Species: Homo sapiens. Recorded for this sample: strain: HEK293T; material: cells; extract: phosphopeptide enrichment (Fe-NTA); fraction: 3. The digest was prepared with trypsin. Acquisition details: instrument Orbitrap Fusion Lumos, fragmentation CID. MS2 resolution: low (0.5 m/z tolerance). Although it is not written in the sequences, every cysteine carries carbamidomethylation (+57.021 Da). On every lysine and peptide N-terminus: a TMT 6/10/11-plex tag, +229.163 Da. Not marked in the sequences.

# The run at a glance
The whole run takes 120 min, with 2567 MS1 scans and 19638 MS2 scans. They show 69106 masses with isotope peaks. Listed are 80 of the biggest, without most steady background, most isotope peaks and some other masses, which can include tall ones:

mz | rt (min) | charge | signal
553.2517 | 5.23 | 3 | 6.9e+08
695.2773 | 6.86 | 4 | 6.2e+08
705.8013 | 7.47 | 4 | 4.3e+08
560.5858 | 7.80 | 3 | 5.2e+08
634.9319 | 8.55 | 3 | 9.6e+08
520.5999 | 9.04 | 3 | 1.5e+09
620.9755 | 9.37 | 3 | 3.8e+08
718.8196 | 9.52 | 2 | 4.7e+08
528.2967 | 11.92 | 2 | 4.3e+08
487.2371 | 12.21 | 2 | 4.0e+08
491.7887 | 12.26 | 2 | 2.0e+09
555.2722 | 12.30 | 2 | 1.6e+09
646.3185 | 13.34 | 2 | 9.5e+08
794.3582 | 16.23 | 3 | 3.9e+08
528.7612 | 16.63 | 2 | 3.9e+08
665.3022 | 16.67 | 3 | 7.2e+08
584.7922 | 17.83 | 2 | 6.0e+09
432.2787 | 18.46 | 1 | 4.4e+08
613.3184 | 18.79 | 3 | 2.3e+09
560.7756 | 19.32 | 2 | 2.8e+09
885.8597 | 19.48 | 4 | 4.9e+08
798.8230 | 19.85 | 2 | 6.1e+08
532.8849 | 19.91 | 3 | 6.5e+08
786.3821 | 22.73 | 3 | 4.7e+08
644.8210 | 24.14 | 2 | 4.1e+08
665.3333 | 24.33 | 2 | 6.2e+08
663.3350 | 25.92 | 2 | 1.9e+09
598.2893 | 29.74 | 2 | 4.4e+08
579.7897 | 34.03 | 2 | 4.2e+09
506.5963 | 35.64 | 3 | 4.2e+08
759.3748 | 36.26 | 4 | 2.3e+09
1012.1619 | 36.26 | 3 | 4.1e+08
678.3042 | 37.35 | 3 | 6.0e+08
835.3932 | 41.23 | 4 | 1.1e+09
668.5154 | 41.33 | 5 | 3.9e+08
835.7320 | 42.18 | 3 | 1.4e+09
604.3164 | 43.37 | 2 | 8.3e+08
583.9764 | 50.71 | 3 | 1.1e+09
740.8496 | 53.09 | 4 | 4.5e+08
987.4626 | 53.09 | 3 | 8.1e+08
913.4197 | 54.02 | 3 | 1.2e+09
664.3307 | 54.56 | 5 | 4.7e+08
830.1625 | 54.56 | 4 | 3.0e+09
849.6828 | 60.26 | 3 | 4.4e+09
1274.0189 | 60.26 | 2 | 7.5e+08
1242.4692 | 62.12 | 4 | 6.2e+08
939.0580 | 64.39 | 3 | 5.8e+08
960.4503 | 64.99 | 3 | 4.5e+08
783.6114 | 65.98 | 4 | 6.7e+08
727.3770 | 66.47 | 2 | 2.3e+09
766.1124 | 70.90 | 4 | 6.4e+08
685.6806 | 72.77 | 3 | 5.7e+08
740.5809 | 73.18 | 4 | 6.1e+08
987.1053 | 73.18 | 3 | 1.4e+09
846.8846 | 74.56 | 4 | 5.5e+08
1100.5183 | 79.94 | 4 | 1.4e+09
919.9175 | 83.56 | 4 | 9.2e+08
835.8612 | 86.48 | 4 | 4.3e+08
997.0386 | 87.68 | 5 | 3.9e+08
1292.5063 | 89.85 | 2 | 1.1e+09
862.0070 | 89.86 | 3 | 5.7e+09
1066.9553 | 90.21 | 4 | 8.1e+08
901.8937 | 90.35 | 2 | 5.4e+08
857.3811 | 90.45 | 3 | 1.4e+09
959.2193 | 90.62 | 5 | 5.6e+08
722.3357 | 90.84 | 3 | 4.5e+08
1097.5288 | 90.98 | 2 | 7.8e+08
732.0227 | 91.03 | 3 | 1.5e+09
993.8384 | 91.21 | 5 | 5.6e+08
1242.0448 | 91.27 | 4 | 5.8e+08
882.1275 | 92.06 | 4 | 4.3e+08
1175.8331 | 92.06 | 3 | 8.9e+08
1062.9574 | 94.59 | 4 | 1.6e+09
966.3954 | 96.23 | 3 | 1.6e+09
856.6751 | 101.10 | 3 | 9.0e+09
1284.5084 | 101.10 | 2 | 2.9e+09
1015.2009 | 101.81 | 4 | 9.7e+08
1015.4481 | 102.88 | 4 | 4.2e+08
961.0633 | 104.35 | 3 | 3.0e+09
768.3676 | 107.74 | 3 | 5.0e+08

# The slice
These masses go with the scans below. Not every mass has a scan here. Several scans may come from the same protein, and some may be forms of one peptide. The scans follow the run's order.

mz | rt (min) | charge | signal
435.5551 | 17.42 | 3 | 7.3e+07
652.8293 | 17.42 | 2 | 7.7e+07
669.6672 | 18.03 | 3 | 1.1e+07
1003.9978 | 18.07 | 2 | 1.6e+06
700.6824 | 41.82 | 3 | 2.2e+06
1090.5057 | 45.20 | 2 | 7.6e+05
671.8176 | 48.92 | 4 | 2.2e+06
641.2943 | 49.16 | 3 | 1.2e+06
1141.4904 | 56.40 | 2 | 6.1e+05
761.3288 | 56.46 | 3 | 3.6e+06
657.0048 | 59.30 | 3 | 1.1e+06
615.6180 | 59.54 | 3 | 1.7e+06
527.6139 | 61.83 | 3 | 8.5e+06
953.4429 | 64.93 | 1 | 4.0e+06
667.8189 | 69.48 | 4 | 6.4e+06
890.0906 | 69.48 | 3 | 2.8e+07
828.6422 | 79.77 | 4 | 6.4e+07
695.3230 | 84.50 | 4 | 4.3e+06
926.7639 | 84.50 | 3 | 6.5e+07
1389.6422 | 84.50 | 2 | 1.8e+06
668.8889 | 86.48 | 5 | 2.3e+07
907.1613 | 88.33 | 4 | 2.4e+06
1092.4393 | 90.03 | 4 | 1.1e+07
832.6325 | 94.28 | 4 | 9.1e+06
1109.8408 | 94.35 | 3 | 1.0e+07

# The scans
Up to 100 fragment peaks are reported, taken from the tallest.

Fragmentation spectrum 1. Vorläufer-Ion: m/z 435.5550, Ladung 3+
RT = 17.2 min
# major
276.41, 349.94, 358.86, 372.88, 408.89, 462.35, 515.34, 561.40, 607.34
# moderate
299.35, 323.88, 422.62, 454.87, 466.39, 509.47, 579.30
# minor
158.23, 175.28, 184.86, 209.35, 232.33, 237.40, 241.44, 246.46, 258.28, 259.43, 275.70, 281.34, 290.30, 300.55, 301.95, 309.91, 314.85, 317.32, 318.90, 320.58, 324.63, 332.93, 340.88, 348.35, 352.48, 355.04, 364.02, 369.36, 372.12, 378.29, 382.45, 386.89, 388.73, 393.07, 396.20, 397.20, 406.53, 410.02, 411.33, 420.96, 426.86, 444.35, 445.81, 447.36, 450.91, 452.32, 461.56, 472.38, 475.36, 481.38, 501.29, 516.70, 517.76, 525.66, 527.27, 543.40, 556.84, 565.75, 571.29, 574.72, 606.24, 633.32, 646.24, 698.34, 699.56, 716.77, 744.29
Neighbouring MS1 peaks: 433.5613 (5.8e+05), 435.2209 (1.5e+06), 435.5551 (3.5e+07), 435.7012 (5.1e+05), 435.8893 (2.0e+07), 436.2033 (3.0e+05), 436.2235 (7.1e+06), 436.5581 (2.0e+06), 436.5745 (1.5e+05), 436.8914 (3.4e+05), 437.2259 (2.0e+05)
Ions assigned:
ion	m/z
y1	175.28
y2	276.41
b4-H3PO4 2+	323.88
y6 2+	349.94
b4 2+	372.88
b1	397.20
b5 2+	422.62
b6 2+	450.91
y8 2+	454.87
y4	462.35
b7-H3PO4 2+ or a2	466.39
b3-H3PO4	509.47
b7 2+	515.34
y5	561.40
a3	579.30
b3	607.34
y6	698.34
b4	744.29
Best candidate: S(+79.97)PLHVGETR
Confidence: secure

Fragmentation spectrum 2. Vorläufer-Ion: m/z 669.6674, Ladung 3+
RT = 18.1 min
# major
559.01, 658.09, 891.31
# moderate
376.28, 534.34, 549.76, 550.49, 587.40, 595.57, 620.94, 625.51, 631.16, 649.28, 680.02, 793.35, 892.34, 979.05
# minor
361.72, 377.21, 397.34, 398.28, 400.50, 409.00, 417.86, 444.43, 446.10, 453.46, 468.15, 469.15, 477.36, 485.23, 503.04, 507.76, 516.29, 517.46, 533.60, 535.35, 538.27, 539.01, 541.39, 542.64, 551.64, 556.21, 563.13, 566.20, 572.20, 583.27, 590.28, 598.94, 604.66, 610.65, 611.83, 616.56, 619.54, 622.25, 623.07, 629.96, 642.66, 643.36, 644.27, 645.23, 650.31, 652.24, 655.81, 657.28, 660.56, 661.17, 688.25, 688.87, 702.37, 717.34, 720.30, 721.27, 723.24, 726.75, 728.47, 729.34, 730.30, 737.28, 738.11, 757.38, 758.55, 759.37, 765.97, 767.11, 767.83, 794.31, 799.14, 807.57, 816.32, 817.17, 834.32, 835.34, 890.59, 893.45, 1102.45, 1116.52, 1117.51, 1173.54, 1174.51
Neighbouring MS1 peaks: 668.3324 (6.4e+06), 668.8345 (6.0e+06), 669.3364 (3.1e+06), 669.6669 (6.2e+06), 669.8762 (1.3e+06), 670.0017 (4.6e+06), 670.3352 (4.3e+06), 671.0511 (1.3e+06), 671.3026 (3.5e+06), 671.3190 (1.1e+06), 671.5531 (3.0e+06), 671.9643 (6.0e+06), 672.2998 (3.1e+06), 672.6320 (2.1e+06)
Ions assigned:
ion	m/z
y1	376.28
y1 13C	377.21
y2	477.36
y3-H2O	516.29
y3-H2O 13C	517.46
y3	534.34
y3 13C	535.35
y9-H2O 2+	549.76
b4	556.21
y9 2+	559.01
b10 2+	587.40
b11-H3PO4 2+	595.57
b12-H3PO4 2+ or y4-H2O	631.16
b11 2+	644.27
y4	649.28
y4 13C	650.31
b12 2+	680.02
b13-H3PO4 2+	688.25
y5-H2O	702.37
y5	720.30
y5 13C	721.27
b5	723.24
b13 2+	737.28
b7-H3PO4	793.35
b7-H3PO4 13C	794.31
y6	834.32
y6 13C	835.34
b7	891.31
b7 13C	892.34
b9	1102.45
y9	1116.52
y9 13C	1117.51
b10	1173.54
b10 13C	1174.51
Best candidate: PASAS(+79.97)PAPNANADGTK
Confidence: secure

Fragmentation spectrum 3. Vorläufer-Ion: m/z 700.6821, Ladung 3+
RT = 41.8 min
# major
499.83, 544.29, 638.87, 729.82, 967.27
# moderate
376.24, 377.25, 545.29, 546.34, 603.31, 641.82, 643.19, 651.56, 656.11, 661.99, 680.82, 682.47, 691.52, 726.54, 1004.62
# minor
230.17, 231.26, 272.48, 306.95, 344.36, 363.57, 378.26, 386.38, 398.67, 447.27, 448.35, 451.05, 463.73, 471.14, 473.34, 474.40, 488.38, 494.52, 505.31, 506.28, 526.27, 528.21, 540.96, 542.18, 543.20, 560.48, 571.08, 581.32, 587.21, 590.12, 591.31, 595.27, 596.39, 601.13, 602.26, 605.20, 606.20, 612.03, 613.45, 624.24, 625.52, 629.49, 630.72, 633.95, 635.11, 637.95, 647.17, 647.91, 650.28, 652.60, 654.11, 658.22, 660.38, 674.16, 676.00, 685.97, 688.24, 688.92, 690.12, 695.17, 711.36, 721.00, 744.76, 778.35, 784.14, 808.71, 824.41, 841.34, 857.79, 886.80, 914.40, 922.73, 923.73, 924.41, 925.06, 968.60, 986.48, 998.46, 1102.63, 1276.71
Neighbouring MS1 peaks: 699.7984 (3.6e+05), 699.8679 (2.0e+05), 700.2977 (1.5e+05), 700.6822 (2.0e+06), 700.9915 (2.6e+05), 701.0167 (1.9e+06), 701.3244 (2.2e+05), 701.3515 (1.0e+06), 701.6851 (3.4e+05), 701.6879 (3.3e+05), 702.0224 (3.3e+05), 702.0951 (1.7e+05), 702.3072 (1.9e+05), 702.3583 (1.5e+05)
Ions assigned:
ion	m/z
y1	376.24
b1	386.38
y2	447.27
y2 13C	448.35
b7 2+	499.83
y3	544.29
y8-H3PO4 2+	560.48
b8 2+	581.32
y4-H3PO4	613.45
b9 2+	638.87
b4-H2O	691.52
y4	711.36
y5-H3PO4	726.54
b11-H3PO4 2+	729.82
y5	824.41
b7	998.46
y7-H3PO4	1004.62
y7	1102.63
b9	1276.71
Best candidate: RPEPSSDYDLS(+79.97)PAK
Confidence: secure

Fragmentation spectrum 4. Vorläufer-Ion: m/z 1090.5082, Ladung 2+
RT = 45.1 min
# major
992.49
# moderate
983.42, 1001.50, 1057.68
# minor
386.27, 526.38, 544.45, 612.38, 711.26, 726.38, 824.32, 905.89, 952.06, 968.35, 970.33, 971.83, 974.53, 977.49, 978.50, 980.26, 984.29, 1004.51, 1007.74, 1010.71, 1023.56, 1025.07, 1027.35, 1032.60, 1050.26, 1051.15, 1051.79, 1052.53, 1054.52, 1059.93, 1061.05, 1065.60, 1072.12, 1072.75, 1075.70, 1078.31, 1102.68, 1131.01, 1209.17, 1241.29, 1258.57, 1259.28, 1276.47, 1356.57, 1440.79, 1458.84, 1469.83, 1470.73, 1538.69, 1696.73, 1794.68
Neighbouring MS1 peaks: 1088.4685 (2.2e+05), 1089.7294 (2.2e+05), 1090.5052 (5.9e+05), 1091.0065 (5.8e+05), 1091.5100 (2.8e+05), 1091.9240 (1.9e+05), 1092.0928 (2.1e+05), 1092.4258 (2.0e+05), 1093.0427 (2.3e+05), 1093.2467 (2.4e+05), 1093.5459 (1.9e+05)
Compared with scan 3, this peptide measures about 79.98 Da heavier. Shared peaks include that scan's y3 and y5. Shifted by that mass: that scan's b7 to 1078.31, b9 to 1356.57.
Ions assigned:
ion	m/z
y3	544.45
b3	612.38
y5-H3PO4	726.38
y5	824.32
b7-H3PO4	980.26
y7-H3PO4	1004.51
b7	1078.31
b9-H3PO4	1258.57
b9	1356.57
b11-H3PO4	1538.69
y13-H3PO4	1696.73
y13	1794.68
Best candidate: RPEPS(+79.97)SDYDLS(+79.97)PAK
Confidence: uncertain
Alternatives: RPEPSS(+79.97)DYDLS(+79.97)PAK (outside chance)

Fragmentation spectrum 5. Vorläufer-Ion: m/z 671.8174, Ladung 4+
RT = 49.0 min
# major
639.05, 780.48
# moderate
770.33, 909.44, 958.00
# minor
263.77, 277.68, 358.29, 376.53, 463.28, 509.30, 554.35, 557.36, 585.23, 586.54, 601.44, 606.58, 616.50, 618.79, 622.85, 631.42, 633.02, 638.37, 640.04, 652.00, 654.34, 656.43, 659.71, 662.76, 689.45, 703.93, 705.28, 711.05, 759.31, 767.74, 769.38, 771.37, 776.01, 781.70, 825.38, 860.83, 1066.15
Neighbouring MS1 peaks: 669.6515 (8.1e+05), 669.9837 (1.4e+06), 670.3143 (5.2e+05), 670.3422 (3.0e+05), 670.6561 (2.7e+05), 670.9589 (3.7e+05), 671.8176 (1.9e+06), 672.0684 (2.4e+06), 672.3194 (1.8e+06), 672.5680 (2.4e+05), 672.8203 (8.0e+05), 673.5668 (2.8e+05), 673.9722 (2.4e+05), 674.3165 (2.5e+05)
Ions assigned:
ion	m/z
b1	358.29
b3	554.35
y10 2+	618.79
y17 3+	639.05
y11 2+	654.34
b11 2+	689.45
y12 2+	703.93
b5	770.33
b5 13C	771.37
y16 2+	909.44
y17 2+	958.00
y19 2+	1066.15
Best candidate: QPVSEPPADQVASDM(+15.99)PHS(+79.97)PTLR
Confidence: favoured
Alternatives: QPVSEPPADQVAS(+79.97)DM(+15.99)PHSPTLR (outside chance); QPVSEPPADQVASDM(+15.99)PHSPT(+79.97)LR (outside chance)

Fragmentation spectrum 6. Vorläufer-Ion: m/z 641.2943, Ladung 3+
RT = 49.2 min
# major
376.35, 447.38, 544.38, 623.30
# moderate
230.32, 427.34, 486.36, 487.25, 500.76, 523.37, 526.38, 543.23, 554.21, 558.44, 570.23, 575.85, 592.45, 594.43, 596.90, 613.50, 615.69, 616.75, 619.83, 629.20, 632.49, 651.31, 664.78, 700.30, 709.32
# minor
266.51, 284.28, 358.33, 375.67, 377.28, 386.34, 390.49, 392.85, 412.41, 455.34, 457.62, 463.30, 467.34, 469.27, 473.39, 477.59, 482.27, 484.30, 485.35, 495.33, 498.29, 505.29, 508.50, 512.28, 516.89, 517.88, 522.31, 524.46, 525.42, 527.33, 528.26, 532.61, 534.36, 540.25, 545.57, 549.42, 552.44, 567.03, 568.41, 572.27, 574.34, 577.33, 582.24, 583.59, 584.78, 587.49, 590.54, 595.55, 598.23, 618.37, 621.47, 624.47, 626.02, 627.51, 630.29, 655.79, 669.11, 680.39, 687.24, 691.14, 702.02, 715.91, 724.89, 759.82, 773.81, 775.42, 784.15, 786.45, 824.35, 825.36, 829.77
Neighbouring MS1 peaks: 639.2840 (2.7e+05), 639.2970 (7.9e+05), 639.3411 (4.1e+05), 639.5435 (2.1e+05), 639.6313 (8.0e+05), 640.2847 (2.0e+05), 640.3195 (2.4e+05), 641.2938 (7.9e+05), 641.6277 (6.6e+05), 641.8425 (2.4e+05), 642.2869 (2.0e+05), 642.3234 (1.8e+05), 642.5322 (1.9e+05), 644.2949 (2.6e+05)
Ions assigned:
ion	m/z
y1	376.35
y1 13C	377.28
b6-H3PO4 2+	427.34
y6 2+	486.36
b2	495.33
b7-H3PO4 2+	500.76
y2	523.37
y2 13C	524.46
a3	554.21
b8-H3PO4 2+	558.44
y7 2+	570.23
y3	594.43
y3 13C	595.55
b10-H3PO4 2+ or b4-H2O	651.31
b9 2+	664.78
b10 2+	700.30
y4	709.32
b11-H3PO4 2+	724.89
Best candidate: QHSSDS(+79.97)FDDAFK
Confidence: probable

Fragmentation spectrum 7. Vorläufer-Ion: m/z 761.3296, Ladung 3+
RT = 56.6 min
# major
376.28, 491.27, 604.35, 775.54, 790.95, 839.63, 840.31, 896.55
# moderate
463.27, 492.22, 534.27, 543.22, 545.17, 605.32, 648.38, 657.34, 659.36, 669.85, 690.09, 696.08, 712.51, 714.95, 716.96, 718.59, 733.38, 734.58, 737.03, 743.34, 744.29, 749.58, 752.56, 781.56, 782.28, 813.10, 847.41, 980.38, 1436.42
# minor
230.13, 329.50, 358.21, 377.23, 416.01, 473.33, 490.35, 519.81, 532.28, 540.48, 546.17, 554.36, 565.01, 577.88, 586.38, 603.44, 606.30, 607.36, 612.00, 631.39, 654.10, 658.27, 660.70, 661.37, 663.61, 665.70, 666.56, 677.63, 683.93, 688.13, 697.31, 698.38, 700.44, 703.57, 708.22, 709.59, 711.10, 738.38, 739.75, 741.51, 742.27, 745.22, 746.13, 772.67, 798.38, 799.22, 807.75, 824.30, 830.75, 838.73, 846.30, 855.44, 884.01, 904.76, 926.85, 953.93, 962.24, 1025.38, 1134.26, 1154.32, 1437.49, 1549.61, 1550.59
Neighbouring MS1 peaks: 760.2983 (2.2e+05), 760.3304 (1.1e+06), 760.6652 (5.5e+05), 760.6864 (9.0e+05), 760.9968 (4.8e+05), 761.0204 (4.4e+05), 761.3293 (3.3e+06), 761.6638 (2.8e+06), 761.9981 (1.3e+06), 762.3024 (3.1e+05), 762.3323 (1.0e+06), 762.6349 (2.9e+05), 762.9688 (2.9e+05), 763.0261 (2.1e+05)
Ions assigned:
ion	m/z
y1	376.28
y1 13C	377.23
y2-H2O	473.33
y2	491.27
y2 13C	492.22
b3	545.17
b3 13C	546.17
b8 2+	577.88
y3-H2O	586.38
y3	604.35
y3 13C	605.32
b9 2+	661.37
b10-H3PO4 2+	669.85
b10 2+	718.59
y4	733.38
b11 2+	775.54
b12-H3PO4 2+	790.95
b6-H3PO4	798.38
b12-H2O 2+	830.75
b12 2+	839.63
b13-H3PO4 2+	847.41
b13 2+	896.55
b14 2+	953.93
b7	1025.38
b8	1154.32
b10	1436.42
b10 13C	1437.49
b11	1549.61
b11 13C	1550.59
Best candidate: ADEPS(+79.97)SEES(+79.97)DLEIDK
Confidence: favoured
Alternatives: ADEPSS(+79.97)EES(+79.97)DLEIDK (outside chance)

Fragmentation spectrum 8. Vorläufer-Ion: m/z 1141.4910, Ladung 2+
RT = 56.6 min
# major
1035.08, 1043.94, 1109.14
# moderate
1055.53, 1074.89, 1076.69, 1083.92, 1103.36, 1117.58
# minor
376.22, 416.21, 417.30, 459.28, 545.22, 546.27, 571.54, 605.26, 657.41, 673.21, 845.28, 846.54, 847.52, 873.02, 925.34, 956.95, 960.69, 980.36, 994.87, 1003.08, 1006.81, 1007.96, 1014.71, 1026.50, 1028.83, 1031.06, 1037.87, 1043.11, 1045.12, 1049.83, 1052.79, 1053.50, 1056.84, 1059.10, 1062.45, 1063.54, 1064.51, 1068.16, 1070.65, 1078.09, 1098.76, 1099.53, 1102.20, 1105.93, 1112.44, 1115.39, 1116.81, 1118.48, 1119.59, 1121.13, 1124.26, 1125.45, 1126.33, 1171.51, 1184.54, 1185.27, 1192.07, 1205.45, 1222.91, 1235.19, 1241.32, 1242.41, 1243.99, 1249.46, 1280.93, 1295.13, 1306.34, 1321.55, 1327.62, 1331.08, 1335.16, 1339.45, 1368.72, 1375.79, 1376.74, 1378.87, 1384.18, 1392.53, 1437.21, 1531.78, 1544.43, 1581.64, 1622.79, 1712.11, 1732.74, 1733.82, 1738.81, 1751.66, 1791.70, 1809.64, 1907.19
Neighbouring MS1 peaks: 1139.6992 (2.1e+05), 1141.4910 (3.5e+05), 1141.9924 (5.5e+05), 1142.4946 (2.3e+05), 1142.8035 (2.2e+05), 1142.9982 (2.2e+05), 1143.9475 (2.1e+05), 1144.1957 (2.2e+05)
Ions assigned:
ion	m/z
y1	376.22
b2	416.21
b2 13C	417.30
b3	545.22
b3 13C	546.27
y5	846.54
y5 13C	847.52
b9	1321.55
y9-H2O	1368.72
y10-H3PO4	1375.79
b13	1791.70
Best candidate: ADEPS(+79.97)SEES(+79.97)DLEIDK
Confidence: uncertain
Alternatives: ADEPSS(+79.97)EES(+79.97)DLEIDK (outside chance); ADEPS(+79.97)S(+79.97)EESDLEIDK (outside chance)

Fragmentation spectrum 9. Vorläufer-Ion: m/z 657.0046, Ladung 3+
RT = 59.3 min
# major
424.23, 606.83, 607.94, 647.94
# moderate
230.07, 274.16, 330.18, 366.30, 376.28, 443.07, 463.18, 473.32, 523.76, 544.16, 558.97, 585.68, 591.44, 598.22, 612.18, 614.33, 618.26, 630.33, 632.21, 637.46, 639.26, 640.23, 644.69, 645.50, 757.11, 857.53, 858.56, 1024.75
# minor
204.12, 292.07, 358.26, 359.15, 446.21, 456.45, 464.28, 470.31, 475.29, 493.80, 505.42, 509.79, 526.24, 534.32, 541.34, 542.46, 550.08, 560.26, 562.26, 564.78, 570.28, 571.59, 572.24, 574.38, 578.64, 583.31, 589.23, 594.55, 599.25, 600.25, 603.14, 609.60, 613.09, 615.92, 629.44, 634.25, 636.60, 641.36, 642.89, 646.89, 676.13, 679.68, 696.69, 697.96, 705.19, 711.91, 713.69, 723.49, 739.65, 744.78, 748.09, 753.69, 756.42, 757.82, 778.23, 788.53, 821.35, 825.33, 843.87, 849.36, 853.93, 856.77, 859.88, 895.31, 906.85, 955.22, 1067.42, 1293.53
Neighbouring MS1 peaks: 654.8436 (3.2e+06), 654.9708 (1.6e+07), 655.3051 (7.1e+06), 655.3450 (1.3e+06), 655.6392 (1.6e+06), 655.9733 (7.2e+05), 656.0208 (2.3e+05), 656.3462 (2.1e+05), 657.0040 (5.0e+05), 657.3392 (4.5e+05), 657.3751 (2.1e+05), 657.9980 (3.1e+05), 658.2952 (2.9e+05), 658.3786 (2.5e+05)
Ions assigned: no assignments
Best candidate: unknown

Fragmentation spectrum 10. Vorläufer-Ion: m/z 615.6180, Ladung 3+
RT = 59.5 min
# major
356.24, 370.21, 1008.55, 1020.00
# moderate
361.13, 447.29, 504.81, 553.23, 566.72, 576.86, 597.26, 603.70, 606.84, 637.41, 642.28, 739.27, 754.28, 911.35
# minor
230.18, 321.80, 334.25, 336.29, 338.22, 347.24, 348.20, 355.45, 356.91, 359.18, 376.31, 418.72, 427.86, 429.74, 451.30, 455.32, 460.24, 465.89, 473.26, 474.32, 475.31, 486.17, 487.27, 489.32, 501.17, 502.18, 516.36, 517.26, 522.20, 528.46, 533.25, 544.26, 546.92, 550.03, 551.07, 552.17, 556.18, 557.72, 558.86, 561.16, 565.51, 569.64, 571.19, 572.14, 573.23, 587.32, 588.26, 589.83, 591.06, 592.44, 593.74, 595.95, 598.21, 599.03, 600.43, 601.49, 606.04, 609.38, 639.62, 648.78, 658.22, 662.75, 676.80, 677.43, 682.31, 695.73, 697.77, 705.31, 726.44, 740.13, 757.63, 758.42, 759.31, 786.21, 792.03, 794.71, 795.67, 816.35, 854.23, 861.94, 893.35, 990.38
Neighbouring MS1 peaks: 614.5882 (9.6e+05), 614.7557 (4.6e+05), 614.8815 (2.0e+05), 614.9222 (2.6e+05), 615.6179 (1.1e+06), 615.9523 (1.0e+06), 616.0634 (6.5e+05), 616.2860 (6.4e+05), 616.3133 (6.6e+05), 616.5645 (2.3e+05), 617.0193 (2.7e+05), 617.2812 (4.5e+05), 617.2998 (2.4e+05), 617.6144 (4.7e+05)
Ions assigned:
ion	m/z
y2	338.22
b1	359.18
y6 2+	370.21
b7-H3PO4 2+	447.29
y3	451.30
b2	460.24
y9 2+ or b8-H3PO4 2+	504.81
y4	522.20
y10 2+	553.23
b4-H3PO4	642.28
y5	682.31
y6	739.27
y6 13C	740.13
b12 2+	754.28
y7	854.23
y8	911.35
y9	1008.55
Best candidate: ETLS(+79.97)PPGN(+0.98)GCAIYR
Confidence: probable

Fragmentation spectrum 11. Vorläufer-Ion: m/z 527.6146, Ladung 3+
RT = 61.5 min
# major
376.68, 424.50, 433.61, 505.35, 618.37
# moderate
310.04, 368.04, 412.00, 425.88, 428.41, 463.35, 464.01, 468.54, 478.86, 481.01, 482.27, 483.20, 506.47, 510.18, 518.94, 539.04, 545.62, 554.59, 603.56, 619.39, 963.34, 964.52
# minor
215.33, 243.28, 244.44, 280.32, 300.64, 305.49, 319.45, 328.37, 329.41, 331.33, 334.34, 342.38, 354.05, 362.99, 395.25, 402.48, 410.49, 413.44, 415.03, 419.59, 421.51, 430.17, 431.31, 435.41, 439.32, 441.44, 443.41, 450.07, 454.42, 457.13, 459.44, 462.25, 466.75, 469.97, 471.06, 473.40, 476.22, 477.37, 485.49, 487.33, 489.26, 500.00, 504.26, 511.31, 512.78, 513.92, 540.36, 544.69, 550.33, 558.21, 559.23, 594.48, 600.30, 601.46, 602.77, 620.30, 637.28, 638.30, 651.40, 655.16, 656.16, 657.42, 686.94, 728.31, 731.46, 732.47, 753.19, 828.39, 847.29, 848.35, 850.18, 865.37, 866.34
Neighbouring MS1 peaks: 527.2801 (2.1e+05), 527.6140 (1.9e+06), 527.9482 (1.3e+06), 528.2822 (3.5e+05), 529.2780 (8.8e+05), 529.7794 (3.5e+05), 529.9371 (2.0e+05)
Ions assigned:
ion	m/z
y3 2+	310.04
b6 2+	425.88
b7-H3PO4 2+	433.61
y6 2+	463.35
b7 2+	482.27
y2-H2O	487.33
y2	505.35
y2 13C	506.47
b8 2+	539.04
b9-H3PO4 2+	554.59
b4-H3PO4	558.21
b4-H3PO4 13C	559.23
b9 2+	603.56
y3	618.37
y3 13C	619.39
b4	656.16
y4	731.46
y4 13C	732.47
b5	753.19
b7-H3PO4	865.37
b7-H3PO4 13C	866.34
b7	963.34
b7 13C	964.52
Best candidate: DGSS(+79.97)PPLLEK
Confidence: favoured
Alternatives: DGS(+79.97)SPPLLEK (outside chance)

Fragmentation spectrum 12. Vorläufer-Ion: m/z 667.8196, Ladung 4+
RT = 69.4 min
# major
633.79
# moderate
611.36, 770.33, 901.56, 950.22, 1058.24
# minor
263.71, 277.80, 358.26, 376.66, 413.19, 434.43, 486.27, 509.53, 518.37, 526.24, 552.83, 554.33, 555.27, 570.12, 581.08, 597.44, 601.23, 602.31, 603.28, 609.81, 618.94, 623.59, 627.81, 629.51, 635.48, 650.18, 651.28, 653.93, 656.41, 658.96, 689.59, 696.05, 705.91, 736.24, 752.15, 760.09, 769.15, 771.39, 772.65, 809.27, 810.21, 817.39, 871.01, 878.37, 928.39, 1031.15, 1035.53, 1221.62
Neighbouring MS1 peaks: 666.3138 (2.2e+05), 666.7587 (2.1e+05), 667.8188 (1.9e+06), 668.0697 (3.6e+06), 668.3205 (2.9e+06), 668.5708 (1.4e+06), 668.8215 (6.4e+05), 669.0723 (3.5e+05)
Ions assigned:
ion	m/z
b1	358.26
y4	486.27
b3	554.33
y11-H3PO4 2+	597.44
y17 3+	633.79
y12 2+	696.05
b5	770.33
b5 13C	771.39
y14-NH3 2+	809.27
y16 2+	901.56
y17 2+	950.22
y19 2+	1058.24
Best candidate: QPVSEPPADQVASDMPHS(+79.97)PTLR
Confidence: probable

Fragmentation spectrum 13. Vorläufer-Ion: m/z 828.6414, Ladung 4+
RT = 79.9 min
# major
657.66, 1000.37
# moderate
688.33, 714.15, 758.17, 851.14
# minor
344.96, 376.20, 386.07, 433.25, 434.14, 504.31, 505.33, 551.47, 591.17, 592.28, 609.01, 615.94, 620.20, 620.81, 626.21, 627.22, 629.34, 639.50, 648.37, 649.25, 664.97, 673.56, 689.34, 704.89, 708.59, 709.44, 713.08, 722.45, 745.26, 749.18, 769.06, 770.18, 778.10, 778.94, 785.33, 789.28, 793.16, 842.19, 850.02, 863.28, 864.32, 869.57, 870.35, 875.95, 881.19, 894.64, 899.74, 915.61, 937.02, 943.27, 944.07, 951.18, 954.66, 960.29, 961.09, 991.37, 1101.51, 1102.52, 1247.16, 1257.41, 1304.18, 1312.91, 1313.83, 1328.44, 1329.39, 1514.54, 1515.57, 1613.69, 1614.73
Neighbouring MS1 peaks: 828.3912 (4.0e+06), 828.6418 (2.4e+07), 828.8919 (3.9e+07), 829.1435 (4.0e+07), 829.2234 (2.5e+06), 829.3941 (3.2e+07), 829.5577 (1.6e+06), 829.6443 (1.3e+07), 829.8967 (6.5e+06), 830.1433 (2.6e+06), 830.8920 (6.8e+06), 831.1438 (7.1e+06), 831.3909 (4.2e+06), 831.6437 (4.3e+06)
Ions assigned:
ion	m/z
y5 2+	344.96
y2	433.25
y2 13C	434.14
y3	504.31
y3 13C	505.33
y9 2+	551.47
y4	591.17
y4 13C	592.28
y11 2+	657.66
y5	688.33
y5 13C	689.34
y12 2+	714.15
b12 2+ or b13-H3PO4 2+	758.17
y13 2+	778.10
y15 2+	850.02
b14 2+	851.14
y16 2+	899.74
b17-H3PO4 2+	951.18
b17 2+	1000.37
y11	1313.83
Best candidate: EEGSLS(+79.97)DTEADAVSGQLPDPTTNPSAGK
Confidence: favoured
Alternatives: EEGS(+79.97)LSDTEADAVSGQLPDPTTNPSAGK (outside chance); EEGSLSDT(+79.97)EADAVSGQLPDPTTNPSAGK (outside chance)

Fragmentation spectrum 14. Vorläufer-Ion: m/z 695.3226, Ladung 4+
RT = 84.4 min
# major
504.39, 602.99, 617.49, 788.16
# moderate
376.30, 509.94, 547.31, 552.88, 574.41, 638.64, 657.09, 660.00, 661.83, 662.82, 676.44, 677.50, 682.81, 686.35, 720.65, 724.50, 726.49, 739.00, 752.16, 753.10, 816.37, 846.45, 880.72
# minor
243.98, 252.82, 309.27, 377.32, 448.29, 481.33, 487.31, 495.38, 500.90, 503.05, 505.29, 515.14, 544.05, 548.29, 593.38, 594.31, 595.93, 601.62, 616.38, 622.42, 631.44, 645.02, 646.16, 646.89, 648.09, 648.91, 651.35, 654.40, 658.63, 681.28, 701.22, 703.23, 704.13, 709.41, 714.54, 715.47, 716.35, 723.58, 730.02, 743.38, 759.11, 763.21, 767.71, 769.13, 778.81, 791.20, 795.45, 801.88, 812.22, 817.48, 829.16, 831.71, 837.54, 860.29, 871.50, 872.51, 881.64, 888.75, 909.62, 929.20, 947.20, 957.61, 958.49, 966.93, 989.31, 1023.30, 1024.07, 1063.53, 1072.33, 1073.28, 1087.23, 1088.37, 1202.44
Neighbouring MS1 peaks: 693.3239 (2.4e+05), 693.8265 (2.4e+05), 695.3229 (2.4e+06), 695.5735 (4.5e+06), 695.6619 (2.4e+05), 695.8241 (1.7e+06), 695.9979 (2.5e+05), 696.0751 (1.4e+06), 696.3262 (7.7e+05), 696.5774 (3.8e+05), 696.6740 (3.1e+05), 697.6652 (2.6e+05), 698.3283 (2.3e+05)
Ions assigned:
ion	m/z
y1	376.30
y1 13C	377.32
b2	448.29
y2-NH3	487.31
b7-H3PO4 2+	495.38
y2	504.39
y2 13C	505.29
y8 2+	509.94
b3	547.31
b3 13C	548.29
b8-H3PO4 2+	552.88
y9 2+	574.41
y10 2+	602.99
y3	617.49
y11 2+	638.64
b4	676.44
b11-H3PO4 2+	703.23
y13 2+	724.50
b12-H3PO4 2+	739.00
b11 2+	752.16
b12 2+	788.16
b13 2+	816.37
y15 2+	846.45
b14 2+	880.72
b8	1202.44
Best candidate: AFVEDS(+79.97)EDEDGAGEGGSSLLQK
Confidence: secure

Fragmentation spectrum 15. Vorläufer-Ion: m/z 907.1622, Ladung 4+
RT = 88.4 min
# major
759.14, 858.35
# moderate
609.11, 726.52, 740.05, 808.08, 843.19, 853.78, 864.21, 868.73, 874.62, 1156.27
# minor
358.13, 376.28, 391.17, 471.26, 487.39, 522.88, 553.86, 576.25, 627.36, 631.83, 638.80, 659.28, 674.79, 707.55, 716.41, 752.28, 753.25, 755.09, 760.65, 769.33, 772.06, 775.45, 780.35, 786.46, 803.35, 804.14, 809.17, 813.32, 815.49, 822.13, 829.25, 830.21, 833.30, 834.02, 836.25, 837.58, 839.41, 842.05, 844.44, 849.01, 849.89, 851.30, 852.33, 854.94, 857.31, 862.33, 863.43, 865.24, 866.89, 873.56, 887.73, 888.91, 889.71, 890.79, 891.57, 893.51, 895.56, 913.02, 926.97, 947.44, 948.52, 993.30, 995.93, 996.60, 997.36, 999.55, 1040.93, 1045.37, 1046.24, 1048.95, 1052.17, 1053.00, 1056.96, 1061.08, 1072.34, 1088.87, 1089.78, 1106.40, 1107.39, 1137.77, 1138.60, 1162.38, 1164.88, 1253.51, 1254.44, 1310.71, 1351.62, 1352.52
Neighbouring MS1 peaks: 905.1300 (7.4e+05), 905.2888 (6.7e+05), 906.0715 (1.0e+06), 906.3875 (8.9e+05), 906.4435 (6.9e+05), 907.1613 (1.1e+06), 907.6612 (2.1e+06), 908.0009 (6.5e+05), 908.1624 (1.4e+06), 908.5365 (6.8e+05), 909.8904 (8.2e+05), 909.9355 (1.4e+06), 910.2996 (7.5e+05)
Ions assigned:
ion	m/z
y1	376.28
b2	471.26
y14 3+	609.11
b10-H3PO4 2+	627.36
y18-H3PO4 3+	726.52
y17 3+	740.05
y18 3+	759.14
y19 3+	808.08
y5-H2O	858.35
y14-H3PO4 2+	864.21
y14 2+	913.02
b11-H3PO4	1310.71
b10 or y21 2+	1351.62
Best candidate: QLPALDGS(+79.97)LM(+15.99)GPES(+79.97)PPAQEEEAPVS(+79.97)PHK
Confidence: probable

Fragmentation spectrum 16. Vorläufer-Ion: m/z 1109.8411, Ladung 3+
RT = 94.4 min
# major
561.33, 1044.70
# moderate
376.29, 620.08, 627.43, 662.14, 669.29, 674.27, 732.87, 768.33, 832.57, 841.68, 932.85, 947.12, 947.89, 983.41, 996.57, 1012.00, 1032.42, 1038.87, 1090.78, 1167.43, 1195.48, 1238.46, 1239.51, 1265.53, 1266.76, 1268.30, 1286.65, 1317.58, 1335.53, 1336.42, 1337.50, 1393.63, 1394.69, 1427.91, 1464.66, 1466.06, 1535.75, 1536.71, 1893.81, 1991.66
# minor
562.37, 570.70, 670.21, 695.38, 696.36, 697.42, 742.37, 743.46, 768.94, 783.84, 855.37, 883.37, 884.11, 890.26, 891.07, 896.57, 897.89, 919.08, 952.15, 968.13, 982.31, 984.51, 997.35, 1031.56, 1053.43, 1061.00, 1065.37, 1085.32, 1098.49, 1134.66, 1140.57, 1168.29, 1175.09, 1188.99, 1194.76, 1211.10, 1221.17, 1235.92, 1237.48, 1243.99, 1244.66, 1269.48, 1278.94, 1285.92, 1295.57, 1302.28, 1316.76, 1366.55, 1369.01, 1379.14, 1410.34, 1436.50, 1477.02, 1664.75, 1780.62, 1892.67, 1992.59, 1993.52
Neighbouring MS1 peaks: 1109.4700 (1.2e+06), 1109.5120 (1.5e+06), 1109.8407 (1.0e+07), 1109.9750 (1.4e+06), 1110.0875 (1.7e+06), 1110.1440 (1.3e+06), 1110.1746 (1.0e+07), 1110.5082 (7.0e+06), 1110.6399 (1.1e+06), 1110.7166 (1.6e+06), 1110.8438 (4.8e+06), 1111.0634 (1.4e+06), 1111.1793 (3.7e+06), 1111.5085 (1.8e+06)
Ions assigned:
ion	m/z
y1	376.29
y3	561.33
y3 13C	562.37
b4	627.43
y10-H3PO4 2+ or y9 2+	669.29
y4	674.27
b11 2+	697.42
b12 2+	732.87
b5	742.37
y5-H3PO4	743.46
b13 2+	768.33
y12 2+ or b14 2+	832.57
b15-H3PO4 2+	841.68
b6	855.37
y14-H3PO4 2+	883.37
b16-H3PO4 2+	897.89
y15-H3PO4 2+	919.08
y14 2+	932.85
b16 2+	947.12
y15 2+	968.13
b17 2+	996.57
y17 2+ or b18 2+	1032.42
y7	1098.49
b21 2+	1243.99
y8 or b9	1265.53
b11-H3PO4	1295.57
y22-H3PO4 2+	1302.28
b23-H3PO4 2+	1335.53
y9	1336.42
y9 13C	1337.50
b12-H3PO4	1366.55
b11	1393.63
b11 13C	1394.69
b25-H3PO4 2+	1427.91
b12 or y24 2+	1464.66
b25 2+	1477.02
b13	1535.75
b13 13C	1536.71
b14	1664.75
Best candidate: GLQVDLQS(+79.97)DGAAAEDIVAS(+79.97)EQS(+79.97)LGQK
Confidence: probable

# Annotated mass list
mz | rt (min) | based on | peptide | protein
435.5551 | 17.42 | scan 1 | S(+79.97)PLHVGETR | TRIM24
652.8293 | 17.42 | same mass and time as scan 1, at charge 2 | S(+79.97)PLHVGETR | TRIM24
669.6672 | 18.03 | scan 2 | PASAS(+79.97)PAPNANADGTK | BCOR
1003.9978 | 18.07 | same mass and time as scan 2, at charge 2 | PASAS(+79.97)PAPNANADGTK | BCOR
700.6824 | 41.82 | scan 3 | RPEPSSDYDLS(+79.97)PAK | BCOR
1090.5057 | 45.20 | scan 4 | RPEPS(+79.97)SDYDLS(+79.97)PAK (site uncertain) | BCOR
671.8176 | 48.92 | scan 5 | QPVSEPPADQVASDM(+15.99)PHS(+79.97)PTLR (site uncertain) | BCOR
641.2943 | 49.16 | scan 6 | QHSSDS(+79.97)FDDAFK | CMTR1
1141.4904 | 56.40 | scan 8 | ADEPS(+79.97)SEES(+79.97)DLEIDK (site uncertain) | ST13P4 (or a close relative)
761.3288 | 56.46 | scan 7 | ADEPS(+79.97)SEES(+79.97)DLEIDK (site uncertain) | ST13P4 (or a close relative)
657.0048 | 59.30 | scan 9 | no label | -
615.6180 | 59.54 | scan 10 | ETLS(+79.97)PPGN(+0.98)GCAIYR | BCOR
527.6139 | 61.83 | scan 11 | DGSS(+79.97)PPLLEK (site uncertain) | BCOR
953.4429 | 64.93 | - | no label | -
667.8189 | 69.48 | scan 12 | QPVSEPPADQVASDMPHS(+79.97)PTLR | BCOR
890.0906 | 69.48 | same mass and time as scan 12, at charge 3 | QPVSEPPADQVASDMPHS(+79.97)PTLR | BCOR
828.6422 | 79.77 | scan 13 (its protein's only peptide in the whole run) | EEGSLS(+79.97)DTEADAVSGQLPDPTTNPSAGK (site uncertain) | LRRC47 (rests on one peptide)
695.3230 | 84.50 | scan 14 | AFVEDS(+79.97)EDEDGAGEGGSSLLQK | KRI1
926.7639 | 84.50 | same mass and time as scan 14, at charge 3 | AFVEDS(+79.97)EDEDGAGEGGSSLLQK | KRI1
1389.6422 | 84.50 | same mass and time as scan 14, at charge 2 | AFVEDS(+79.97)EDEDGAGEGGSSLLQK | KRI1
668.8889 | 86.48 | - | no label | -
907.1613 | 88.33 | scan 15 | QLPALDGS(+79.97)LM(+15.99)GPES(+79.97)PPAQEEEAPVS(+79.97)PHK | KRI1
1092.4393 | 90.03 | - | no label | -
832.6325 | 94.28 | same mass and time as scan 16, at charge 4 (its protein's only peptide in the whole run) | GLQVDLQS(+79.97)DGAAAEDIVAS(+79.97)EQS(+79.97)LGQK | MCM4 (rests on one peptide)
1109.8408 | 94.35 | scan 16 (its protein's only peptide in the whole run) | GLQVDLQS(+79.97)DGAAAEDIVAS(+79.97)EQS(+79.97)LGQK | MCM4 (rests on one peptide)

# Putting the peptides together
- Scans 2, 3, 4, 5, 10, 11 and 12: 5 peptides of BCL-6 corepressor (BCOR, Q6W2J9). These scans cover residues 420-429, 485-498, 567-582, 1110-1131 and 1400-1413 of its 1755 residues.
- Scans 14 and 15: 2 peptides of Protein KRI1 homolog (KRI1, Q8N9T8). These scans cover residues 166-187 and 615-642 of its 703 residues.